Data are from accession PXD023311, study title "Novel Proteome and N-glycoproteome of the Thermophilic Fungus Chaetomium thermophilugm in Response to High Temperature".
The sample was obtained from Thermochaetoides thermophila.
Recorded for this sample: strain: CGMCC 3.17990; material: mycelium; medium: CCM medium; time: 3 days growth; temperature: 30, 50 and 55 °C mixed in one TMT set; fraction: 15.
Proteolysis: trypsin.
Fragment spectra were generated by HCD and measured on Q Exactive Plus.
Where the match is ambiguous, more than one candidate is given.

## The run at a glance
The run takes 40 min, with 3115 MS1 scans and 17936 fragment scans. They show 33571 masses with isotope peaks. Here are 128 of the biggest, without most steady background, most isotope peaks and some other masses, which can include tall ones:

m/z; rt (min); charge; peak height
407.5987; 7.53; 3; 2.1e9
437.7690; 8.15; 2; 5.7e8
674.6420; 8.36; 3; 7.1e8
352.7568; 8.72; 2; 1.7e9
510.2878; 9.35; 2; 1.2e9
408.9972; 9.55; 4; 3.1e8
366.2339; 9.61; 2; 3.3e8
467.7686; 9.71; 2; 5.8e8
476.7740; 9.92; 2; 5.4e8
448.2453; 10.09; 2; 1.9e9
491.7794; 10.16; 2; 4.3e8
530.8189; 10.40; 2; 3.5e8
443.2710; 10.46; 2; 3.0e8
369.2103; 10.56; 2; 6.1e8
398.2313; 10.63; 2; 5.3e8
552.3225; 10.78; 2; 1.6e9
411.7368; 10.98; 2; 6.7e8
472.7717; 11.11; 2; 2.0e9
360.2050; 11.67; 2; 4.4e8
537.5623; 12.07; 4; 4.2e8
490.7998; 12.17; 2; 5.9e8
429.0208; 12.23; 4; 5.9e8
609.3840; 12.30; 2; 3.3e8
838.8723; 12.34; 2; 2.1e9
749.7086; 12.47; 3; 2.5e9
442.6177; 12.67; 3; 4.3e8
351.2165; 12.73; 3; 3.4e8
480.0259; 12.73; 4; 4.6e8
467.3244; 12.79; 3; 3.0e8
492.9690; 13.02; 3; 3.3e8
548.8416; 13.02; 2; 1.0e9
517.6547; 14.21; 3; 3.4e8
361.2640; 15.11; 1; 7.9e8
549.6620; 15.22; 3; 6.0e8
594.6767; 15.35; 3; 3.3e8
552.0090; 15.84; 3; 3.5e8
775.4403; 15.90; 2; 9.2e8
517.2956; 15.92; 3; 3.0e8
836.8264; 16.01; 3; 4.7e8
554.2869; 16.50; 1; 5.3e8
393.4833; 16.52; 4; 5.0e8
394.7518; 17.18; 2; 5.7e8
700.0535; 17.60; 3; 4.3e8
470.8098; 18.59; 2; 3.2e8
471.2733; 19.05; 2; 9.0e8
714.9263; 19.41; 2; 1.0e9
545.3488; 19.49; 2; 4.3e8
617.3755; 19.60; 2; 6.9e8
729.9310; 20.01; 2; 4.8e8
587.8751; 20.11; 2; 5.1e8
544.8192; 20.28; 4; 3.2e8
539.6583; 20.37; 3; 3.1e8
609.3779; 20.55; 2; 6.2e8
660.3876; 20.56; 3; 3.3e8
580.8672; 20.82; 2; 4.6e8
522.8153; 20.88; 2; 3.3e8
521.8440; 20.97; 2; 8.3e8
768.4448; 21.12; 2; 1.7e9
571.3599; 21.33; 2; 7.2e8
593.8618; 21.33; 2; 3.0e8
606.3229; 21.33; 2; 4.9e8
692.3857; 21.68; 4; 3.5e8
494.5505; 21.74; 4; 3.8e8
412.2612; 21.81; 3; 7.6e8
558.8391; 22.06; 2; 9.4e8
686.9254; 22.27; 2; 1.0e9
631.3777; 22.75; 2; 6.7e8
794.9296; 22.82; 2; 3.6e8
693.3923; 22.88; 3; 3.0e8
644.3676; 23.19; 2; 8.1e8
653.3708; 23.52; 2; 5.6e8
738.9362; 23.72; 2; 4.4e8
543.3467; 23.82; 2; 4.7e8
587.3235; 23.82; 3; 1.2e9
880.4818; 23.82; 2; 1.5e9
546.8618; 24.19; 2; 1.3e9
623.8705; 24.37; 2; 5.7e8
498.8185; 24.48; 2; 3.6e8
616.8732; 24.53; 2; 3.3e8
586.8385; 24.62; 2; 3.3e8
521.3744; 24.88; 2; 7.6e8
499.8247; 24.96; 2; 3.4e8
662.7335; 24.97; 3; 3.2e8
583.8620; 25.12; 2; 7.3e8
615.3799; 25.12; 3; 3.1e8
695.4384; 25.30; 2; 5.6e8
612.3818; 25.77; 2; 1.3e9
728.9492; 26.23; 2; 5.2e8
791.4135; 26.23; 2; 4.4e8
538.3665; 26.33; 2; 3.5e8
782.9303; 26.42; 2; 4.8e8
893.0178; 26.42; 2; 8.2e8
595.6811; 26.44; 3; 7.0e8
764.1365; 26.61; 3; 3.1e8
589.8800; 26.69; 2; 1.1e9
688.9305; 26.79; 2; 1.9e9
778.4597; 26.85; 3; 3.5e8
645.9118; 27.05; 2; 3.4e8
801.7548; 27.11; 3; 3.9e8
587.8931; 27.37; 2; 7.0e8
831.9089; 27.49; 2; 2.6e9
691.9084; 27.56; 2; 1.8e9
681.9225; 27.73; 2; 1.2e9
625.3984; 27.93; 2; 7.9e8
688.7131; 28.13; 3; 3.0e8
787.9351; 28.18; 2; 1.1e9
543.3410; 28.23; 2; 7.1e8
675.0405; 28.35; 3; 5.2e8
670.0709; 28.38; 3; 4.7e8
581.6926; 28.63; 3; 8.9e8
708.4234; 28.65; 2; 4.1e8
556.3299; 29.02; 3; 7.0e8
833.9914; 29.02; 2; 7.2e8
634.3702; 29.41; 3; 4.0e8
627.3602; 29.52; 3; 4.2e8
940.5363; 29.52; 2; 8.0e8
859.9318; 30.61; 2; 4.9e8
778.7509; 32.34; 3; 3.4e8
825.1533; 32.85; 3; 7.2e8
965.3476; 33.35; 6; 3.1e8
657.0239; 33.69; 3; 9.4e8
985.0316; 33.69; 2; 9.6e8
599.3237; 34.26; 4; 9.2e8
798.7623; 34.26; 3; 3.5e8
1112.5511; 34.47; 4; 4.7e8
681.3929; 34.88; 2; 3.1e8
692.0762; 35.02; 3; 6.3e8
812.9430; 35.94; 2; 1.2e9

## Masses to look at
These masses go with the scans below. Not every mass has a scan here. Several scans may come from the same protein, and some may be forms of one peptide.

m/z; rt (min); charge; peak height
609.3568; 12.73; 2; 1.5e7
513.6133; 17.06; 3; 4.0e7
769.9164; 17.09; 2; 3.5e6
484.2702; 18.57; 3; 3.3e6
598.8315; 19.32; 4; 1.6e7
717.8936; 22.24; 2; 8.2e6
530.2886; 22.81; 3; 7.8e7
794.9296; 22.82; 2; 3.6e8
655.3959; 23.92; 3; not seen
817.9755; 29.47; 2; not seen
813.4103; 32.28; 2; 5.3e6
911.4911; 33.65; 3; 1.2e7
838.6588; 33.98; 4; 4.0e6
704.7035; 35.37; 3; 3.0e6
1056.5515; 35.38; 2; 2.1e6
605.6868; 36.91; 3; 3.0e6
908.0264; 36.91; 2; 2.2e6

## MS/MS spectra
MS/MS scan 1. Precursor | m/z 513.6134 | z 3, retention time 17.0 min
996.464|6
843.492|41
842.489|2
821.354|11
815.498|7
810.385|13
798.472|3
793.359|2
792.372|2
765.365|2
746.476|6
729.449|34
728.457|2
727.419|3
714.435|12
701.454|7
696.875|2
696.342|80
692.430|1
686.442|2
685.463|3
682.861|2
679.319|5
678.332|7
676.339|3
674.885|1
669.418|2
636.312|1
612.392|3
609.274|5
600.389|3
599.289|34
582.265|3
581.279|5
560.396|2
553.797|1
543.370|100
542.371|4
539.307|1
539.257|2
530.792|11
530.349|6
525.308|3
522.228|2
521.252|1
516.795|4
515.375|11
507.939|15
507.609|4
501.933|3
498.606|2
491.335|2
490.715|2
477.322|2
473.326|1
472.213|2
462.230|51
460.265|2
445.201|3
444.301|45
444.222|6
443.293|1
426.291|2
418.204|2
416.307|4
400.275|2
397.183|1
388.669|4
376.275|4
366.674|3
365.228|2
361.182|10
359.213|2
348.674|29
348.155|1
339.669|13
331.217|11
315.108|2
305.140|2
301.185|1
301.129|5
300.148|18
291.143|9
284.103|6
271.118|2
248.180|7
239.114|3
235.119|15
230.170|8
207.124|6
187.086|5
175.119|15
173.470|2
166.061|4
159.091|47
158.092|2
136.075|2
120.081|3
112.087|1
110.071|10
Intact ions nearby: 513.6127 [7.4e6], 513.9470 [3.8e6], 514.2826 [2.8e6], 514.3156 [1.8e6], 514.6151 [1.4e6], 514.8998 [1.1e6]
Matched peaks: {"y1+ +R": 175.119, "y3+ +GE": 361.182, "y4+ +T": 462.230, "y5+ +H": 599.289, "y5++": 300.148, "y6+ +P": 696.342, "y6++": 348.674, "y7+ +N": 810.385, "y8+ +W": 996.464, "b1+ +(+229.16)-T": 331.217, "b2+ +L": 444.301, "b3+ +V": 543.370, "b4+ +W": 729.449, "b5+ +N": 843.492, "b7++ +PH": 539.307, "b10++ +TGE": 682.861, "y1-NH3+": 158.092, "y4-H2O+": 444.222, "y4-NH3+": 445.201, "y5-H2O+": 581.279, "y5-NH3+": 582.265, "y5-H2O++": 291.143, "y6-H2O+": 678.332, "y6-NH3+": 679.319, "y6-H2O++": 339.669, "y7-H2O+": 792.372, "y7-NH3+": 793.359, "y7-NH3++": 397.183, "b2-H2O+": 426.291, "b7-NH3++": 530.792, "a2+": 416.307, "a3+": 515.375, "a4+": 701.454, "a5+": 815.498, "p-H2O+++": 507.609, "p-NH3+++": 507.939, "internal PH-CO": 207.124, "internal PH": 235.119, "internal HT": 239.114, "internal WN": 301.129, "internal PHTGE": 522.228, "imm(H)": 110.071, "imm(R-NH3)": 112.087, "imm(W)": 159.091, "cleaved tag": 230.170}
Potential peptides: {"(+229.16)-TLVWNPHTGER": "99%"}
From: Protein transport protein SEC31 (CTHT_0002660, G0RZE3, Chaetomium thermophilum)

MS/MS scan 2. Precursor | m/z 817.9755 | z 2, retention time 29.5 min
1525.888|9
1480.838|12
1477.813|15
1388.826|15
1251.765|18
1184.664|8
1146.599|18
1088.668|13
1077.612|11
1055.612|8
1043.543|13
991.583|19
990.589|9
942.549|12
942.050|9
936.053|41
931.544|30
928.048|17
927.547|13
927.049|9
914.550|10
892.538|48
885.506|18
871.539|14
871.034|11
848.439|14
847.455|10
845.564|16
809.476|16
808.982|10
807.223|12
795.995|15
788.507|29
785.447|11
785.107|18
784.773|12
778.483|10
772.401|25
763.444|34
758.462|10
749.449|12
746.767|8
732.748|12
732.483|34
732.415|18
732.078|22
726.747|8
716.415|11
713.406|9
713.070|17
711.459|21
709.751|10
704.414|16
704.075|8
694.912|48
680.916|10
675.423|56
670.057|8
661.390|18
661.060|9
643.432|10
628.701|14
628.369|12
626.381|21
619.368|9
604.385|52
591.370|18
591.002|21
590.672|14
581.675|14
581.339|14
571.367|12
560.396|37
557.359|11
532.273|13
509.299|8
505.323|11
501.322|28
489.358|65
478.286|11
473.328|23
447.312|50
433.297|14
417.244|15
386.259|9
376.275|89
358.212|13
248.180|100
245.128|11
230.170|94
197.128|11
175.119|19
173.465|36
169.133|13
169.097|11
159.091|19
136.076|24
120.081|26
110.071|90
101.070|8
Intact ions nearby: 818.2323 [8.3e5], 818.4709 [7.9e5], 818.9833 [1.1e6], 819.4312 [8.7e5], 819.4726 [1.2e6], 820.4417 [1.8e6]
Matched peaks: {"y1+ +K(+229.16)": 376.275, "y2+ +L": 489.358, "y3+ +D": 604.385, "y4+ +A": 675.423, "y5+ +I": 788.507, "y7+ +AM": 990.589, "y8+ +S": 1077.612, "b5+": 716.415, "b6+ +M": 847.455, "b9+ +IAD": 1146.599, "p-H2O++": 808.982, "cleaved tag": 230.170}
Potential peptides: {"(+229.16)-NLTSAMIADLK(+229.16)": "90%"}
From: Uncharacterized protein (CTHT_0011700, G0S0Y7, Chaetomium thermophilum)

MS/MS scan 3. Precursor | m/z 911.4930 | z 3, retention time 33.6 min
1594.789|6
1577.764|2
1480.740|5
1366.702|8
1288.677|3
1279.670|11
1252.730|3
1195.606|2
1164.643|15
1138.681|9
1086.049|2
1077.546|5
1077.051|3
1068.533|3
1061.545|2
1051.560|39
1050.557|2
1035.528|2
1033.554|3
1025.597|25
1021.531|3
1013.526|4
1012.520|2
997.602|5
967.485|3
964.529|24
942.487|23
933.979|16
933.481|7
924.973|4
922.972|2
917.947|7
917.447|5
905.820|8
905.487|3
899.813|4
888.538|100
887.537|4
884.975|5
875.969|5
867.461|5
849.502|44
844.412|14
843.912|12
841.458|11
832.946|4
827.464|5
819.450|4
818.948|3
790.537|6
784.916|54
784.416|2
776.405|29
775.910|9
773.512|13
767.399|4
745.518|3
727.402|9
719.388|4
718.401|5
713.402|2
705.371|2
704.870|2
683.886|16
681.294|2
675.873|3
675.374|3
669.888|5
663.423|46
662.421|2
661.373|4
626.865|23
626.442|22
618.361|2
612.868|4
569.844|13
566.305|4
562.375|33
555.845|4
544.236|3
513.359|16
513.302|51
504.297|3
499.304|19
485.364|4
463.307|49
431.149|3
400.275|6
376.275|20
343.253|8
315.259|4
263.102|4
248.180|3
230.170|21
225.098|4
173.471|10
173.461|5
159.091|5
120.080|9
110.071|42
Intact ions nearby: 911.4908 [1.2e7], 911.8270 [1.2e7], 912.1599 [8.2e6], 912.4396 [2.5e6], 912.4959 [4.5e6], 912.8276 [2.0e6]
Matched peaks: {"y1+ +K(+229.16)": 376.275, "y2+ +S": 463.307, "y3+ +V": 562.375, "y4+ +T": 663.423, "y5+ +W": 849.502, "y6+ +D": 964.529, "y7+ +S": 1051.560, "y8+ +L": 1164.643, "y9+ +D": 1279.670, "y10+ +S": 1366.702, "y11+ +N": 1480.740, "y12+ +N": 1594.789, "y14++ +HL": 922.972, "y19++": 1195.606, "b1+ +(+229.16)-L": 343.253, "b2+ +G": 400.275, "b3+ +I": 513.359, "b4+ +L": 626.442, "b5+ +F": 773.512, "b6+ +D": 888.538, "b7+ +H": 1025.597, "b7++": 513.302, "b8+ +L": 1138.681, "b8++": 569.844, "b9+ +N": 1252.730, "b9++": 626.865, "b10++ +N": 683.886, "b11++ +S": 727.402, "b12++ +D": 784.916, "b13++ +L": 841.458, "b14++ +S": 884.975, "b15++ +D": 942.487, "b16++ +W": 1035.528, "b17++ +T": 1086.049, "y7-H2O+": 1033.554, "y12-NH3+": 1577.764, "b7-H2O++": 504.297, "b10-NH3++": 675.374, "b11-H2O++": 718.401, "b12-H2O++": 775.910, "b12-NH3++": 776.405, "b13-NH3++": 832.946, "b14-H2O++": 875.969, "b15-H2O++": 933.481, "b15-NH3++": 933.979, "b17-H2O++": 1077.051, "b17-NH3++": 1077.546, "a1+": 315.259, "a3+": 485.364, "a5+": 745.518, "a7+": 997.602, "p-H2O+++": 905.487, "p-NH3+++": 905.820, "internal FD": 263.102, "internal NNSD": 431.149, "imm(H)": 110.071, "imm(F)": 120.080, "imm(W)": 159.091, "cleaved tag": 230.170, "b10-NH3++ isotope": 675.873}
Potential peptides: {"(+229.16)-LGILFDHLNNSDLSDWTVSK(+229.16)": "99%"}
From: Protein transport protein SEC31 (CTHT_0002660, G0RZE3, Chaetomium thermophilum)

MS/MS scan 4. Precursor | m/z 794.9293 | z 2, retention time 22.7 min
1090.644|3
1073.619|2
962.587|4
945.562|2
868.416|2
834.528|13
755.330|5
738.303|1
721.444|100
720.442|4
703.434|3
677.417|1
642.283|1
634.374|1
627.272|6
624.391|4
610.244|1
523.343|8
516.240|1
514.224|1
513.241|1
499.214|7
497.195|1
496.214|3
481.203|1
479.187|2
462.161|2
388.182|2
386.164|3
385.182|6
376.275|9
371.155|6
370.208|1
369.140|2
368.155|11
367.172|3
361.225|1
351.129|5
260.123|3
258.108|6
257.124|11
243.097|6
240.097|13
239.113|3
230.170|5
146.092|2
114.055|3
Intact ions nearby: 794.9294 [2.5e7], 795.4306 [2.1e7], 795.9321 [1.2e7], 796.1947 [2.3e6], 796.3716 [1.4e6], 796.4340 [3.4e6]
Matched peaks: {"y1+ +K(+229.16)": 376.275, "y2+ +F": 523.343, "y3+ +T": 624.391, "y4+ +P": 721.444, "y5+ +I": 834.528, "y6+ +Q": 962.587, "y7+ +Q": 1090.644, "b1+ +(+42.01)-A": 114.055, "b2+ +E": 243.097, "b3+ +Q": 371.155, "b4+ +Q": 499.214, "b5+ +Q": 627.272, "b6+ +Q": 755.330, "b7+ +I": 868.416, "y4-H2O+": 703.434, "y6-NH3+": 945.562, "y7-NH3+": 1073.619, "b4-H2O+": 481.203, "b5-NH3+": 610.244, "b6-NH3+": 738.303, "internal EQ-H2O": 240.097, "internal QQ": 257.124, "internal EQ": 258.108, "internal EQQ-H2O": 368.155, "internal QQI": 370.208, "internal QQQ": 385.182, "internal EQQ": 386.164, "internal QQQQ": 513.241, "internal EQQQ": 514.224, "cleaved tag": 230.170}
Potential peptides: {"(+42.01)-AEQQQQIPTFK(+229.16)": "99%"}
From: GTP-binding nuclear protein (CTHT_0053970, G0SBL1, Chaetomium thermophilum)

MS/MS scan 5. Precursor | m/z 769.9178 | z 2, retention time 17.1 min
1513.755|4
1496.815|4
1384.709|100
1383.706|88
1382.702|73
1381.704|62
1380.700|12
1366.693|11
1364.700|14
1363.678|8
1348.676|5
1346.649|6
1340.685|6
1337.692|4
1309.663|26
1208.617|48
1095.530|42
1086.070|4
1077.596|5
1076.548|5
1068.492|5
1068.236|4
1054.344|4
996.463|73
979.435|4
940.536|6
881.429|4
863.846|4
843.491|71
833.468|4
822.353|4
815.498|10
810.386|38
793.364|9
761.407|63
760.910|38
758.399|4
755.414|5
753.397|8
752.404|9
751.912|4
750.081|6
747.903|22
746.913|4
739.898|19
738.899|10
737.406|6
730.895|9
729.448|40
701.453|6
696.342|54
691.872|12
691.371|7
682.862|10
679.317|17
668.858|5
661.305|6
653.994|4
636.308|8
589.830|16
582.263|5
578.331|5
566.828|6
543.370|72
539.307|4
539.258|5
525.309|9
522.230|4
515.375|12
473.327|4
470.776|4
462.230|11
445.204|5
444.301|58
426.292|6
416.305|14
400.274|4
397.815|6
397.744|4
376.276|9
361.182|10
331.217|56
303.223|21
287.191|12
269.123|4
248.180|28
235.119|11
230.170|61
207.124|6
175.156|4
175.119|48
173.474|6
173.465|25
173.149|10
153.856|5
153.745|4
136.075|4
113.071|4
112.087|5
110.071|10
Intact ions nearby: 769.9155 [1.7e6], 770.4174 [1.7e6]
Same neutral mass as scan 1, at another charge and at about the same time. Shared peaks include that scan's b7++, b10++, y1+, y3+, y4+, y6+, y7+ and y8+.
Matched peaks: {"y1+ +R": 175.119, "y3+ +GE": 361.182, "y4+ +T": 462.230, "y6+ +PH": 696.342, "y7+ +N": 810.386, "y8+ +W": 996.463, "y9+ +V": 1095.530, "y10+ +L": 1208.617, "b1+ +(+229.16)-T": 331.217, "b2+ +L": 444.301, "b3+ +V": 543.370, "b4+ +W": 729.448, "b5+ +N": 843.491, "b6+ +P": 940.536, "b7+ +H": 1077.596, "b7++": 539.307, "b8++ +T": 589.830, "b10++ +GE": 682.862, "y4-NH3+": 445.204, "y5-NH3+": 582.263, "y6-NH3+": 679.317, "y7-NH3+": 793.364, "y8-NH3+": 979.435, "y9-H2O++": 539.258, "b2-H2O+": 426.292, "a1+": 303.223, "a2+": 416.305, "a3+": 515.375, "a4+": 701.453, "a5+": 815.498, "p-H2O++": 760.910, "p-NH3++": 761.407, "internal PH-CO": 207.124, "internal PH": 235.119, "internal PHTGE": 522.230, "imm(H)": 110.071, "imm(R-NH3)": 112.087, "cleaved tag": 230.170}
Potential peptides: {"(+229.16)-TLVWNPHTGER": "99%"}
From: Protein transport protein SEC31 (CTHT_0002660, G0RZE3, Chaetomium thermophilum)

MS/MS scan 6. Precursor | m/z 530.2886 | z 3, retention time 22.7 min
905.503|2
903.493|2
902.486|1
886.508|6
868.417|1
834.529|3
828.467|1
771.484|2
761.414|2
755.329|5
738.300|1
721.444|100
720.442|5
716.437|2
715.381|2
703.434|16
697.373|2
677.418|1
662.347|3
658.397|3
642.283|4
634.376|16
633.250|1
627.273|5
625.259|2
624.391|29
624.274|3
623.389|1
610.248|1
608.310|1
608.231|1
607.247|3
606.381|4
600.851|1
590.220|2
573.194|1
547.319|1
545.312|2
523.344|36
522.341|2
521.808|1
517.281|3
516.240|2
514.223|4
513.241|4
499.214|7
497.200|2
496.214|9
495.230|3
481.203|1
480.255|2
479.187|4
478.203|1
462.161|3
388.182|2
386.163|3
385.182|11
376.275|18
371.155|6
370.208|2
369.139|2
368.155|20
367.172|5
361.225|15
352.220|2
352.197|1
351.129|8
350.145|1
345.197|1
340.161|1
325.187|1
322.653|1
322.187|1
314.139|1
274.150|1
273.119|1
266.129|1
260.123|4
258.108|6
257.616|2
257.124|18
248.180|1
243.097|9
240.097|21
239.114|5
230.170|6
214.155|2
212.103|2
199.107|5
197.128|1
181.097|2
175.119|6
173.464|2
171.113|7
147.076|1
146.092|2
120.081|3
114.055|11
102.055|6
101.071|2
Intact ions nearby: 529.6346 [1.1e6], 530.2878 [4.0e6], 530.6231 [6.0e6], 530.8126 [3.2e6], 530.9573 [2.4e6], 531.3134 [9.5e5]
Same neutral mass as scan 4, at another charge and at about the same time. Recurring here: scan 4's b5+, b6+, b7+, y1+, y2+, y3+, y4+ and y5+.
Matched peaks: {"y1+ +K(+229.16)": 376.275, "y2+ +F": 523.344, "y3+ +T": 624.391, "y4+ +P": 721.444, "y4++": 361.225, "y5+ +I": 834.529, "b1+ +(+42.01)-A": 114.055, "b2+ +E": 243.097, "b3+ +Q": 371.155, "b4+ +Q": 499.214, "b5+ +Q": 627.273, "b6+ +Q": 755.329, "b7+ +I": 868.417, "y3-H2O+": 606.381, "y4-H2O+": 703.434, "y4-H2O++": 352.220, "y8-H2O++": 600.851, "b4-H2O+": 481.203, "b5-NH3+": 610.248, "b6-NH3+": 738.300, "internal PT-CO": 171.113, "internal PT-H2O": 181.097, "internal PT": 199.107, "internal EQ-H2O": 240.097, "internal QQ": 257.124, "internal EQ": 258.108, "internal QQI": 370.208, "internal QQQ": 385.182, "internal QQQQ": 513.241, "internal EQQQ": 514.223, "imm(Q)": 101.071, "imm(E)": 102.055, "imm(F)": 120.081, "cleaved tag": 230.170}
Potential peptides: {"(+42.01)-AEQQQQIPTFK(+229.16)": "99%"}
From: GTP-binding nuclear protein (CTHT_0053970, G0SBL1, Chaetomium thermophilum)

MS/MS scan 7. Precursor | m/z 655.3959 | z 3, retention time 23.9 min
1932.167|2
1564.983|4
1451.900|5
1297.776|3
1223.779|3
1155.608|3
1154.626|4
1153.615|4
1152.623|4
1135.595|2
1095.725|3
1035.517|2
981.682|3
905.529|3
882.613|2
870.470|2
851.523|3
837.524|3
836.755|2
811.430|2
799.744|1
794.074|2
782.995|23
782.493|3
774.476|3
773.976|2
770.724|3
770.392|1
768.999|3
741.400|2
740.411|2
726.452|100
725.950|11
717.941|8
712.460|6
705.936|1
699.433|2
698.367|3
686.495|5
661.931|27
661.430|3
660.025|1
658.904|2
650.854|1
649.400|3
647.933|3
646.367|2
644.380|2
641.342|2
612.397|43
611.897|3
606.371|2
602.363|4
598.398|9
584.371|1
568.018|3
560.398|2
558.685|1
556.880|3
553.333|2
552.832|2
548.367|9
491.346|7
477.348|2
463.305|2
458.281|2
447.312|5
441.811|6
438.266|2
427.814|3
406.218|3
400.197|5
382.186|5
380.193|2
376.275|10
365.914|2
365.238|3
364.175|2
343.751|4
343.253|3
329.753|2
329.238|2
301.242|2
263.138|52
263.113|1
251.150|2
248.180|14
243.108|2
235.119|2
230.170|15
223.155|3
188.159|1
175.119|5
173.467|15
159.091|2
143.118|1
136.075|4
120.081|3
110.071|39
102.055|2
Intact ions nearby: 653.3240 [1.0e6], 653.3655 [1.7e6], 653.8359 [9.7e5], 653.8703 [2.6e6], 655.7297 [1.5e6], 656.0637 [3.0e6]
Matched peaks: {"y2+ +PF": 263.138, "y3+ +H": 400.197, "b1+ +(+229.16)-V": 329.238, "b2+ +K(+229.16)": 686.495, "b2++": 343.751, "b4+ +PV": 882.613, "b4++": 441.811, "b5+ +V": 981.682, "b5++": 491.346, "b6+ +N": 1095.725, "b6++": 548.367, "b7+ +Q": 1223.779, "b7++": 612.397, "b8++ +V": 661.931, "b9+ +E": 1451.900, "b9++": 726.452, "b10+ +I": 1564.983, "b10++": 782.995, "b11++ +H": 851.523, "y3-H2O+": 382.186, "b9-NH3++": 717.941, "b10-NH3++": 774.476, "a1+": 301.242, "internal IH-CO": 223.155, "internal HP": 235.119, "internal NQ": 243.108, "internal IH": 251.150, "internal EIH": 380.193, "imm(E)": 102.055, "imm(H)": 110.071, "imm(F)": 120.081, "cleaved tag": 230.170}
Potential peptides: {"(+229.16)-VK(+229.16)PVVNQVEIHPF": "99%"}
From: NADP-dependent oxidoreductase domain-containing protein (CTHT_0031880, G0S4W2, Chaetomium thermophilum)

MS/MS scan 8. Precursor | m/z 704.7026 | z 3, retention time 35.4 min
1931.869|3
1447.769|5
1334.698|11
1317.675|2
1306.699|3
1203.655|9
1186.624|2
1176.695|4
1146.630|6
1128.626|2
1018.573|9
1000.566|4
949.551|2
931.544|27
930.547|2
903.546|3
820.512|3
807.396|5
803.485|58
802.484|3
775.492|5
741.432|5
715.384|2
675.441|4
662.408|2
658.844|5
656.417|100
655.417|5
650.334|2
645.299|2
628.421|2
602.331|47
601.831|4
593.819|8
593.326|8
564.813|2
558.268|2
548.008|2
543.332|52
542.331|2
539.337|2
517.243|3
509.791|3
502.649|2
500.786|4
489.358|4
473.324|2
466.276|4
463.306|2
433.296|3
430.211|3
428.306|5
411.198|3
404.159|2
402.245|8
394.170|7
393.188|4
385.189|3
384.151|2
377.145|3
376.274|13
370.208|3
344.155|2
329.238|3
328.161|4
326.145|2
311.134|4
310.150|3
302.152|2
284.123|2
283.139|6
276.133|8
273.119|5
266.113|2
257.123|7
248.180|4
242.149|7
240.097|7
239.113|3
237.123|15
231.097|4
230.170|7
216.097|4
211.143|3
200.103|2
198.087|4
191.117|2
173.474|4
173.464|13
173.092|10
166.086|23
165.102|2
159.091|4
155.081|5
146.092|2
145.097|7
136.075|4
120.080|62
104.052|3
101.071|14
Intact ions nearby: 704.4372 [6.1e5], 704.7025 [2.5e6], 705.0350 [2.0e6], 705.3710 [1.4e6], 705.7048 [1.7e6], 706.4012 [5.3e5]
Matched peaks: {"y1+ +F": 166.086, "y2+ +A": 237.123, "b1+ +(+229.16)-V": 329.238, "b2+ +V": 428.306, "b3+ +D": 543.332, "b4+ +I": 656.417, "b5+ +F": 803.485, "b6+ +Q": 931.544, "b7+ +S": 1018.573, "b8+ +Q": 1146.630, "b9+ +G": 1203.655, "b10+ +M": 1334.698, "b11+ +I": 1447.769, "b7-H2O+": 1000.566, "b8-H2O+": 1128.626, "b9-NH3+": 1186.624, "b10-NH3+": 1317.675, "a4+": 628.421, "a5+": 775.492, "a6+": 903.546, "a10+": 1306.699, "internal AT-CO": 145.097, "internal AT-H2O": 155.081, "internal AT": 173.092, "internal QS-H2O": 198.087, "internal QA": 200.103, "internal QS": 216.097, "internal IQ": 242.149, "internal QQ": 257.123, "internal SQG": 273.119, "internal FQ": 276.133, "internal GMI": 302.152, "internal QSQ-H2O": 326.145, "internal QQA": 328.161, "internal QSQ": 344.155, "internal IQQ": 370.208, "internal SQGM": 404.159, "internal QGMI": 430.211, "imm(Q)": 101.071, "imm(M)": 104.052, "imm(F)": 120.080, "cleaved tag": 230.170}
Potential peptides: {"(+229.16)-VVDIFQSQGMIQQATAF": "99%"}
From: Clathrin heavy chain (CTHT_0072960, G0SHQ1, Chaetomium thermophilum)

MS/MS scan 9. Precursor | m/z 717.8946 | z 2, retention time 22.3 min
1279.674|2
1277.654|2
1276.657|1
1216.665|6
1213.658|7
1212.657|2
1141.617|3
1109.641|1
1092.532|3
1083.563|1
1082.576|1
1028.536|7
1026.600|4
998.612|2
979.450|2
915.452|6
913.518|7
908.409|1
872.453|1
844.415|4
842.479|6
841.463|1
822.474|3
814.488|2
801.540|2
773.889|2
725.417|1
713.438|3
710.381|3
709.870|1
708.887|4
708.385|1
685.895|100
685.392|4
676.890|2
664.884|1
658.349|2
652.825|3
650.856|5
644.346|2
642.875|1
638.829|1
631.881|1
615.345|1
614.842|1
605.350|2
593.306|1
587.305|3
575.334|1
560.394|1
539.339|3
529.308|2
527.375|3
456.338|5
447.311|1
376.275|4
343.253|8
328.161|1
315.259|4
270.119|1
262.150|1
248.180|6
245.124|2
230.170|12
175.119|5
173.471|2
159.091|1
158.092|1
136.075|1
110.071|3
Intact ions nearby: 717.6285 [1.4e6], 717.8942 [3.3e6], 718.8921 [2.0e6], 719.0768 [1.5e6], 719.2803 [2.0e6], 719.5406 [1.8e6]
Matched peaks: {"y1+ +R": 175.119, "y2+ +S": 262.150, "y5+ +ALM(+15.99)": 593.306, "y8+ +GEE": 908.409, "y9+ +A": 979.450, "y10+ +L": 1092.532, "b1+ +(+229.16)-L": 343.253, "b2+ +L": 456.338, "b3+ +A": 527.375, "b5+ +GE": 713.438, "b6+ +E": 842.479, "b7+ +A": 913.518, "b8+ +L": 1026.600, "y1-NH3+": 158.092, "y2-NH3+": 245.124, "y5-CH4SO+": 529.308, "y6-CH4SO+": 658.349, "y8-CH4SO+": 844.415, "y9-CH4SO+": 915.452, "y10-CH4SO+": 1028.536, "b9-CH4SO+": 1109.641, "a1+": 315.259, "a6+": 814.488, "a8+": 998.612, "p-CH4SO++": 685.895, "p-H2O++": 708.887, "cleaved tag": 230.170}
Potential peptides: {"(+229.16)-LLAGEEALM(+15.99)SR": "99%"}
From: Protein transport protein SEC31 (CTHT_0002660, G0RZE3, Chaetomium thermophilum)

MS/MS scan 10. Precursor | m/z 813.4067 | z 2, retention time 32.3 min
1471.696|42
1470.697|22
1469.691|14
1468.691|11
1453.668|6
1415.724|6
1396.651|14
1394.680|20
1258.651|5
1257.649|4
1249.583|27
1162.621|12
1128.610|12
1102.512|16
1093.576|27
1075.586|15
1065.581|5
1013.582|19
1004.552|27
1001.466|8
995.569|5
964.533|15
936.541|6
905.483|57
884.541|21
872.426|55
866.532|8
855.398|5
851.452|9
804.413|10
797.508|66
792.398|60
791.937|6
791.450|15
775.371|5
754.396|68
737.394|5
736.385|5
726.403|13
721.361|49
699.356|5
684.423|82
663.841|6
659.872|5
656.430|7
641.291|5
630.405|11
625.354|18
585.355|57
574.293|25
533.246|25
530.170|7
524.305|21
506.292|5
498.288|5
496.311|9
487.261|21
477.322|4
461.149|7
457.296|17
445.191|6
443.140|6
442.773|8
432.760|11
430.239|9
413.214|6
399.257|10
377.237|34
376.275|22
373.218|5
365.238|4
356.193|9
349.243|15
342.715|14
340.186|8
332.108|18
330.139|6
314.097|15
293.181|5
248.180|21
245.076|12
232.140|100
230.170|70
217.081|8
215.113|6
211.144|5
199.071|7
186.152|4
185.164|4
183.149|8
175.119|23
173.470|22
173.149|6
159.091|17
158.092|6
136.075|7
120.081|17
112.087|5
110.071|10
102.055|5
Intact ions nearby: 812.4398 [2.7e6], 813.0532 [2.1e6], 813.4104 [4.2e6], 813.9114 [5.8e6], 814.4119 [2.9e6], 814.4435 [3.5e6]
Matched peaks: {"y1+ +R": 175.119, "y2+ +G": 232.140, "y4+ +WN(+0.98)": 533.246, "y6+ +IE": 775.371, "y7+ +P": 872.426, "y8+ +E": 1001.466, "y9+ +T": 1102.512, "y10+ +F": 1249.583, "b1+ +(+229.16)-F": 377.237, "b2+ +F": 524.305, "b3+ +T": 625.354, "b4+ +E": 754.396, "b5+ +P": 851.452, "b6+ +I": 964.533, "b7+ +E": 1093.576, "b9+ +WN(+0.98)": 1394.680, "y1-NH3+": 158.092, "y2-NH3+": 215.113, "y3-NH3+": 330.139, "y7-NH3+": 855.398, "b2-H2O+": 506.292, "b4-H2O+": 736.385, "a1+": 349.243, "a2+": 496.311, "a4+": 726.403, "a6+": 936.541, "a7+": 1065.581, "p-H2O++": 804.413, "internal EPI": 340.186, "internal PIEWN(+0.98)": 641.291, "imm(E)": 102.055, "imm(R-NH3)": 112.087, "imm(F)": 120.081, "imm(W)": 159.091, "cleaved tag": 230.170}
Potential peptides: {"(+229.16)-FFTEPIEWN(+0.98)GR": "99%"}
From: 1,4-alpha-glucan-branching enzyme (CTHT_0006230, G0RYC8, Chaetomium thermophilum)

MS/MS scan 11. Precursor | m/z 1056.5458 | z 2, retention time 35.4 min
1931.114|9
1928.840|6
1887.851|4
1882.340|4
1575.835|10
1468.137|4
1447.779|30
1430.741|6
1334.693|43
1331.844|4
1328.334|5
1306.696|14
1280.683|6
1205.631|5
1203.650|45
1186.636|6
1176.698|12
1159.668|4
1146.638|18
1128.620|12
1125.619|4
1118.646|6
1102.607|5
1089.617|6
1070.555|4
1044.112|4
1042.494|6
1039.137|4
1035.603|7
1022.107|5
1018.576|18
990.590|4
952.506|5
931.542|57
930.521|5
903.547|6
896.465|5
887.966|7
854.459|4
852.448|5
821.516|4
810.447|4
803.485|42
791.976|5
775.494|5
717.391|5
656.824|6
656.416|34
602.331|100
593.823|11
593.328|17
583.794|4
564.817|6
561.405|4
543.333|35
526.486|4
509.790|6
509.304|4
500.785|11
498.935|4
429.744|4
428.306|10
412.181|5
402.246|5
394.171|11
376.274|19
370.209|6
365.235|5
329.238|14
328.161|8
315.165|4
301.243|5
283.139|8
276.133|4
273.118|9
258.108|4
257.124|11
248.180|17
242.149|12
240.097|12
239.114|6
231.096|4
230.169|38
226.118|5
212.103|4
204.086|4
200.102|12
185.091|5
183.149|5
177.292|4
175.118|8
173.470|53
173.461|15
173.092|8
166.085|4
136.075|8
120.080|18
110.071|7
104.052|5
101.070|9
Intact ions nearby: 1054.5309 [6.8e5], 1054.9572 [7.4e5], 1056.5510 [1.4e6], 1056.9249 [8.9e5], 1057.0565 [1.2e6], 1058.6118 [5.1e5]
The same neutral mass as scan 8, in a different charge state and at about the same time. Recurring here: scan 8's b5+, b6+, b7+, b8+, b9+, b10+, b11+ and y1+.
Matched peaks: {"y1+ +F": 166.085, "b1+ +(+229.16)-V": 329.238, "b2+ +V": 428.306, "b3+ +D": 543.333, "b4+ +I": 656.416, "b5+ +F": 803.485, "b6+ +Q": 931.542, "b7+ +S": 1018.576, "b8+ +Q": 1146.638, "b9+ +G": 1203.650, "b10+ +M": 1334.693, "b11+ +I": 1447.779, "b12+ +Q": 1575.835, "b8-H2O+": 1128.620, "b9-NH3+": 1186.636, "b11-NH3+": 1430.741, "a1+": 301.243, "a5+": 775.494, "a6+": 903.547, "a10+": 1306.696, "internal SQG": 273.118, "internal QQA": 328.161, "internal IQQ": 370.209, "imm(Q)": 101.070, "imm(M)": 104.052, "imm(F)": 120.080, "cleaved tag": 230.169}
Potential peptides: {"(+229.16)-VVDIFQSQGMIQQATAF": "90%"}
From: Clathrin heavy chain (CTHT_0072960, G0SHQ1, Chaetomium thermophilum)

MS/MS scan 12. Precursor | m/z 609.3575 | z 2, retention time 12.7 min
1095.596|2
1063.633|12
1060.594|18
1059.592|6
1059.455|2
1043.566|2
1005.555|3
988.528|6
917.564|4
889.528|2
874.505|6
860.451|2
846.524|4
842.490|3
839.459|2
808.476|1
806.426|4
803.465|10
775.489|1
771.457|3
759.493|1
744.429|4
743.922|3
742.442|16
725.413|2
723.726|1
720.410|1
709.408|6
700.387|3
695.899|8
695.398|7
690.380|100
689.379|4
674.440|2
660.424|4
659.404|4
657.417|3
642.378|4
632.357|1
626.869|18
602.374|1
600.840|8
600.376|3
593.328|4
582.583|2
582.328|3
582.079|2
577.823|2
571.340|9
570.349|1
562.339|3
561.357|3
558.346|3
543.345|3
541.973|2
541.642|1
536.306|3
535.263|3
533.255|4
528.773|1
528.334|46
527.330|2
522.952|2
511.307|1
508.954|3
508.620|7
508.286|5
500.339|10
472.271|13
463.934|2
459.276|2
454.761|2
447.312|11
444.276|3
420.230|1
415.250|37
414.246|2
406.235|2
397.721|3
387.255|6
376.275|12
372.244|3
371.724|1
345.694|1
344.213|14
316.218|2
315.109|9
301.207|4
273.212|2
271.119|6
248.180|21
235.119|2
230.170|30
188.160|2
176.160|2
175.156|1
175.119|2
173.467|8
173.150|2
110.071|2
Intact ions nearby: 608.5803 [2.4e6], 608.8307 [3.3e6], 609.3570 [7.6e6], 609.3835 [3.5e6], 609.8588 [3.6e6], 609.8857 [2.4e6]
Matched peaks: {"y1+ +K(+229.16)": 376.275, "y2+ +C(+57.02)": 536.306, "y3+ +G": 593.328, "y4+ +P": 690.380, "y4++": 345.694, "y5+ +I": 803.465, "y6+ +A": 874.505, "b1+ +(+229.16)-N": 344.213, "b2+ +A": 415.250, "b3+ +I": 528.334, "b3-NH3+": 511.307, "a1+": 316.218, "a2+": 387.255, "a3+": 500.339, "p-NH3++": 600.840, "cleaved tag": 230.170}
Potential peptides: {"(+229.16)-NAIPGC(+57.02)K(+229.16)": "99%"}
From: Carbohydrate kinase PfkB domain-containing protein (CTHT_0065770, G0SGB9, Chaetomium thermophilum)
Probably mixed in: (+229.16)-AAATNLAK(+229.16), 2+, precursor 609.38. Ions: b2+ 372.244, y2+ 447.312, y4+ 674.440, b6+ 771.457, y5+ 775.489, b7+ 842.490, y6+ 846.524, y7+ 917.564

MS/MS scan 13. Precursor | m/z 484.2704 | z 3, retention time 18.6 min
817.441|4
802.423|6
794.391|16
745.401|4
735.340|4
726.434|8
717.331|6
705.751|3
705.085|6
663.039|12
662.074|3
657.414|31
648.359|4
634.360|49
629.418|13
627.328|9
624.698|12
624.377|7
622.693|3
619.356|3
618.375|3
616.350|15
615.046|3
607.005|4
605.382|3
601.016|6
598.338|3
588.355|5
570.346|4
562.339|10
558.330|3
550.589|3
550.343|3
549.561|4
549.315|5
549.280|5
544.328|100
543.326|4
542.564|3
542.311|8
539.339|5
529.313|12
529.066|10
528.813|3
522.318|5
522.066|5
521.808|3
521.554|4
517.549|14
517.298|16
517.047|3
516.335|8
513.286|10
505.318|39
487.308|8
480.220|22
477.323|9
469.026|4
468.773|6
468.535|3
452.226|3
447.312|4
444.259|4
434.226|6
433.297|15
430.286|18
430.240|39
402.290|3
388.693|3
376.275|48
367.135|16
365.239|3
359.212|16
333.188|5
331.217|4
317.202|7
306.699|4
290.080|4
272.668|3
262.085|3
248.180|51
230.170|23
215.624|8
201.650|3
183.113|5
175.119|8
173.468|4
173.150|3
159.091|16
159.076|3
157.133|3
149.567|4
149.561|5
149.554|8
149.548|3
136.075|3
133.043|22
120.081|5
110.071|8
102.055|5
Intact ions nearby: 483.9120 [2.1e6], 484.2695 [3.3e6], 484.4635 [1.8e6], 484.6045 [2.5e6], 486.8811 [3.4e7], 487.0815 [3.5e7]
Matched peaks: {"y1+ +K(+229.16)": 376.275, "y2+ +E": 505.318, "y3+ +E": 634.360, "y4+ +C(+57.02)": 794.391, "b1+ +(+229.16)-S": 317.202, "b2+ +L": 430.286, "b3+ +N": 544.328, "b4+ +L": 657.414, "b5+ +C(+57.02)": 817.441, "y2-H2O+": 487.308, "y3-H2O+": 616.350, "y4-H2O++": 388.693, "a2+": 402.290, "a3+": 516.335, "a4+": 629.418, "imm(E)": 102.055, "imm(C(cam))": 133.043, "cleaved tag": 230.170}
Potential peptides: {"(+229.16)-SLNLC(+57.02)EEK(+229.16)": "99%"}
From: 1,4-alpha-glucan-branching enzyme (CTHT_0006230, G0RYC8, Chaetomium thermophilum)

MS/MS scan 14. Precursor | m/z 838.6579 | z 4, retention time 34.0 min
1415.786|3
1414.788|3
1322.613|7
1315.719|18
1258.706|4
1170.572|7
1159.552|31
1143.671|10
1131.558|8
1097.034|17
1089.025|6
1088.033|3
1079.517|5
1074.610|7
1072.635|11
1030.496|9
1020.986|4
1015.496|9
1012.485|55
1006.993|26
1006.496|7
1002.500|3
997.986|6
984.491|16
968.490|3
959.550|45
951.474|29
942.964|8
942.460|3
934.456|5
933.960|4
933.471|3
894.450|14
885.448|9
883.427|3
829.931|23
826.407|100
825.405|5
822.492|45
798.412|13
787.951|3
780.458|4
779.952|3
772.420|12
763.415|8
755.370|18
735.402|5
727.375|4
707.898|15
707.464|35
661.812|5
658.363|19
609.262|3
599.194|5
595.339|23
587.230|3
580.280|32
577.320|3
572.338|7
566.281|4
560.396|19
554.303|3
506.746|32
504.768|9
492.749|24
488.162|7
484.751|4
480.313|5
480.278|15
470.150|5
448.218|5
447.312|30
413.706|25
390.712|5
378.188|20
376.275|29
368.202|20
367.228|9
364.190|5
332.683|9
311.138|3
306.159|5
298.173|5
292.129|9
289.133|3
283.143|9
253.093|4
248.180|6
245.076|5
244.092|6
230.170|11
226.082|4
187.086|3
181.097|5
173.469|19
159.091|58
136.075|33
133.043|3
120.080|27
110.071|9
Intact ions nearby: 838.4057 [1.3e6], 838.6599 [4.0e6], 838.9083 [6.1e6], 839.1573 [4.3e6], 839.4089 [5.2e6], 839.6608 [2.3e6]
Matched peaks: {"y1+ +K(+229.16)": 376.275, "y2+ +A": 447.312, "y3+ +L": 560.396, "y4+ +F": 707.464, "y5+ +D": 822.492, "y6+ +H": 959.550, "y6++": 480.278, "y7+ +L": 1072.635, "y8+ +A": 1143.671, "y8++": 572.338, "y9+ +D": 1258.706, "y10+ +G": 1315.719, "y10++": 658.363, "y11+ +V": 1414.788, "y11++": 707.898, "y12++ +E": 772.420, "y13++ +D": 829.931, "y14++ +E": 894.450, "y15++ +N": 951.474, "y16++ +Q": 1015.496, "y17++ +Y": 1097.034, "y18++ +F": 1170.572, "b1+ +(+229.16)-H": 367.228, "b2+ +L": 480.313, "b3+ +D": 595.339, "b3++": 298.173, "b4+ +C(+57.02)": 755.370, "b4++": 378.188, "b5+ +A": 826.407, "b5++": 413.706, "b6+ +W": 1012.485, "b6++": 506.746, "b7+ +F": 1159.552, "b7++": 580.280, "b8+ +Y": 1322.613, "b8++": 661.812, "y12-H2O++": 763.415, "y14-H2O++": 885.448, "y15-H2O++": 942.460, "y15-NH3++": 942.964, "y16-H2O++": 1006.496, "y16-NH3++": 1006.993, "y17-H2O++": 1088.033, "a4+": 727.375, "a5+": 798.412, "a6+": 984.491, "a7+": 1131.558, "internal NE-H2O": 226.082, "internal NE": 244.092, "internal ED": 245.076, "internal HD": 253.093, "internal FY-CO": 283.143, "internal YQ": 292.129, "internal FY": 311.138, "internal NEDE": 488.162, "imm(H)": 110.071, "imm(F)": 120.080, "imm(C(cam))": 133.043, "imm(Y)": 136.075, "imm(W)": 159.091, "cleaved tag": 230.170, "y11+ isotope": 1415.786}
Potential peptides: {"(+229.16)-HLDC(+57.02)AWFYQNEDEVGDALHDFLAK(+229.16)": "99%"}
From: NADP-dependent oxidoreductase domain-containing protein (CTHT_0031880, G0S4W2, Chaetomium thermophilum)

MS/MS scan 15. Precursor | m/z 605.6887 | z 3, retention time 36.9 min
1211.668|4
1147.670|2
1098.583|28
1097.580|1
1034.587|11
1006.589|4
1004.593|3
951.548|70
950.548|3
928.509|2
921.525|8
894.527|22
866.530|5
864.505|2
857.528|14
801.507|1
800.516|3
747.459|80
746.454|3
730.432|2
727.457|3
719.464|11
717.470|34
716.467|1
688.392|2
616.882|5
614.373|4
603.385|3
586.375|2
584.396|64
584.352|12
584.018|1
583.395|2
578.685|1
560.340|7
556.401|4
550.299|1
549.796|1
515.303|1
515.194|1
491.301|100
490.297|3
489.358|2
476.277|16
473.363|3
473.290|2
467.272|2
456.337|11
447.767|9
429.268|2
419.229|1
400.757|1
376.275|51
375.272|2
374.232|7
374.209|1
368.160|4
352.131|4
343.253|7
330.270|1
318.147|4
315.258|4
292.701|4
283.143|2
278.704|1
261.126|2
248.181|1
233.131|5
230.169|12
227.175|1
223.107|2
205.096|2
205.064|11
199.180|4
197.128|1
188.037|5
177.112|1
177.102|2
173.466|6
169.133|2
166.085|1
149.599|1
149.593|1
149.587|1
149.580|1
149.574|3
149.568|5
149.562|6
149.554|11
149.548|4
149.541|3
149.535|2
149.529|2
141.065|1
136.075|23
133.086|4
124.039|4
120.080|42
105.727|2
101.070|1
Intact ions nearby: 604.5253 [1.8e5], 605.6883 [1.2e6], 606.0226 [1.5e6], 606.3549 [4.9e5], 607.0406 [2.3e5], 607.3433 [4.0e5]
Matched peaks: {"y1+ +K(+229.16)": 376.275, "y2+ +D": 491.301, "y4+ +LL": 717.470, "y5+ +M(+15.99)": 864.505, "y6+ +G": 921.525, "b1+ +(+229.16)-I": 343.253, "b2+ +L": 456.337, "b3+ +Q": 584.396, "b4+ +Y": 747.459, "b5+ +F": 894.527, "b6+ +G": 951.548, "b7+ +M(+15.99)": 1098.583, "b8+ +L": 1211.668, "y2-H2O+": 473.290, "y3-H2O+": 586.375, "y6-CH4SO+": 857.528, "y7-CH4SO+": 1004.593, "b4-NH3+": 730.432, "b7-CH4SO+": 1034.587, "b8-CH4SO+": 1147.670, "a1+": 315.258, "a3+": 556.401, "a4+": 719.464, "a5+": 866.530, "p-CH4SO+++": 584.352, "internal FG-CO": 177.102, "internal LL-CO": 199.180, "internal GM(+15.99)": 205.064, "internal FG": 205.096, "internal LL": 227.175, "internal M(+15.99)L-CO": 233.131, "internal M(+15.99)L": 261.126, "internal GM(+15.99)L": 318.147, "internal FGM(+15.99)": 352.131, "internal YFG": 368.160, "internal M(+15.99)LL": 374.209, "internal YFGM(+15.99)": 515.194, "imm(Q)": 101.070, "imm(F)": 120.080, "imm(Y)": 136.075, "cleaved tag": 230.169}
Potential peptides: {"(+229.16)-ILQYFGM(+15.99)LLDK(+229.16)": "99%"}
From: Clathrin heavy chain (CTHT_0072960, G0SHQ1, Chaetomium thermophilum)

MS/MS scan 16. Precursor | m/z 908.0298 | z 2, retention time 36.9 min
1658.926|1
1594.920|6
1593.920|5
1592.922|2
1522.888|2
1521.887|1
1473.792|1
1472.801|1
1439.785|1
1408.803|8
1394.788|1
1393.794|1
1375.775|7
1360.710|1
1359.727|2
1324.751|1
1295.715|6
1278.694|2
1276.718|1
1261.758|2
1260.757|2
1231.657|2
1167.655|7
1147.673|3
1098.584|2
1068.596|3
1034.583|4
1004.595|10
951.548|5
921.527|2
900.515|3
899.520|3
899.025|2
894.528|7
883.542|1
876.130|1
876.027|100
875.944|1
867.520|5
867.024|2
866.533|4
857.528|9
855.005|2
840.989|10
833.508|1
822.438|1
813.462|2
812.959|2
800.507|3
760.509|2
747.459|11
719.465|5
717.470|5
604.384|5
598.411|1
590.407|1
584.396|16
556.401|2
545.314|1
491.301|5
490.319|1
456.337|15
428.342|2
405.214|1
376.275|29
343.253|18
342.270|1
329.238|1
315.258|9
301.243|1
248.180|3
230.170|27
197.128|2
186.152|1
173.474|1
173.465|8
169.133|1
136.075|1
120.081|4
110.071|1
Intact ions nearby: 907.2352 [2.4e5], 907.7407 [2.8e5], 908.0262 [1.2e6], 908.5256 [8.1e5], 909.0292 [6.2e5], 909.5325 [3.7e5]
Same neutral mass as scan 15, in a different charge state and at about the same time. Shared peaks include that scan's b4+, b5+, b6+, b7+, y1+, y2+, y4+ and y6+.
Matched peaks: {"y1+ +K(+229.16)": 376.275, "y2+ +D": 491.301, "y3+ +L": 604.384, "y4+ +L": 717.470, "y6+ +GM(+15.99)": 921.527, "y7+ +F": 1068.596, "y8+ +Y": 1231.657, "y9+ +Q": 1359.727, "y10+ +L": 1472.801, "b1+ +(+229.16)-I": 343.253, "b2+ +L": 456.337, "b3+ +Q": 584.396, "b4+ +Y": 747.459, "b5+ +F": 894.528, "b6+ +G": 951.548, "b7+ +M(+15.99)": 1098.584, "b9+ +LL": 1324.751, "b10+ +D": 1439.785, "y5-CH4SO+": 800.507, "y6-CH4SO+": 857.528, "y7-CH4SO+": 1004.595, "y8-CH4SO+": 1167.655, "y9-CH4SO+": 1295.715, "y10-CH4SO+": 1408.803, "b7-CH4SO+": 1034.583, "b8-CH4SO+": 1147.673, "b9-CH4SO+": 1260.757, "b10-CH4SO+": 1375.775, "a1+": 315.258, "a2+": 428.342, "a3+": 556.401, "a4+": 719.465, "a5+": 866.533, "p-CH4SO++": 876.027, "p-H2O++": 899.025, "p-NH3++": 899.520, "internal LQY": 405.214, "imm(F)": 120.081, "imm(Y)": 136.075, "cleaved tag": 230.170, "b9-CH4SO+ isotope": 1261.758, "y10+ isotope": 1473.792}
Potential peptides: {"(+229.16)-ILQYFGM(+15.99)LLDK(+229.16)": "99%"}
From: Clathrin heavy chain (CTHT_0072960, G0SHQ1, Chaetomium thermophilum)

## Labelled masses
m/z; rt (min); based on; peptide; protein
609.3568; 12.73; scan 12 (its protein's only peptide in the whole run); (+229.16)-NAIPGC(+57.02)K(+229.16); Carbohydrate kinase PfkB domain-containing protein (G0SGB9) (rests on one peptide)
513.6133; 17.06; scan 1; (+229.16)-TLVWNPHTGER; Protein transport protein SEC31 (G0RZE3)
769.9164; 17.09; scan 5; (+229.16)-TLVWNPHTGER; Protein transport protein SEC31 (G0RZE3)
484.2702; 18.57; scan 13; (+229.16)-SLNLC(+57.02)EEK(+229.16); 1,4-alpha-glucan-branching enzyme (G0RYC8)
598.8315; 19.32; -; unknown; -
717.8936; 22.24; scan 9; (+229.16)-LLAGEEALM(+15.99)SR; Protein transport protein SEC31 (G0RZE3)
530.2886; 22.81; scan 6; (+42.01)-AEQQQQIPTFK(+229.16); GTP-binding nuclear protein (G0SBL1)
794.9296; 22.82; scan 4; (+42.01)-AEQQQQIPTFK(+229.16); GTP-binding nuclear protein (G0SBL1)
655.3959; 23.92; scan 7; (+229.16)-VK(+229.16)PVVNQVEIHPF; NADP-dependent oxidoreductase domain-containing protein (G0S4W2)
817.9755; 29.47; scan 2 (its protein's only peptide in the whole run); (+229.16)-NLTSAMIADLK(+229.16); Uncharacterized protein (G0S0Y7) (rests on one peptide)
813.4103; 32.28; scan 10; (+229.16)-FFTEPIEWN(+0.98)GR; 1,4-alpha-glucan-branching enzyme (G0RYC8)
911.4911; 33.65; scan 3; (+229.16)-LGILFDHLNNSDLSDWTVSK(+229.16); Protein transport protein SEC31 (G0RZE3)
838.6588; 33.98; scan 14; (+229.16)-HLDC(+57.02)AWFYQNEDEVGDALHDFLAK(+229.16); NADP-dependent oxidoreductase domain-containing protein (G0S4W2)
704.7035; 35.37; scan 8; (+229.16)-VVDIFQSQGMIQQATAF; Clathrin heavy chain (G0SHQ1)
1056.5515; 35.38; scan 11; (+229.16)-VVDIFQSQGMIQQATAF; Clathrin heavy chain (G0SHQ1)
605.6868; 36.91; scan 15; (+229.16)-ILQYFGM(+15.99)LLDK(+229.16); Clathrin heavy chain (G0SHQ1)
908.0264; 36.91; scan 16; (+229.16)-ILQYFGM(+15.99)LLDK(+229.16); Clathrin heavy chain (G0SHQ1)

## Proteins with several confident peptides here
- Scans 1, 3, 5 and 9: 3 peptides of Protein transport protein SEC31 (CTHT_0002660, G0RZE3, Chaetomium thermophilum). These scans cover residues 105-115, 279-289 and 1167-1186 of its 1235 residues.
- Scans 7 and 14: 2 peptides of NADP-dependent oxidoreductase domain-containing protein (CTHT_0031880, G0S4W2, Chaetomium thermophilum). These scans cover residues 46-69 and 185-197 of its 317 residues.
- Scans 8, 11, 15 and 16: 2 peptides of Clathrin heavy chain (CTHT_0072960, G0SHQ1, Chaetomium thermophilum). These scans cover residues 417-427 and 553-569 of its 1682 residues.
- Scans 10 and 13: 2 peptides of 1,4-alpha-glucan-branching enzyme (CTHT_0006230, G0RYC8, Chaetomium thermophilum). These scans cover residues 596-603 and 679-689 of its 716 residues.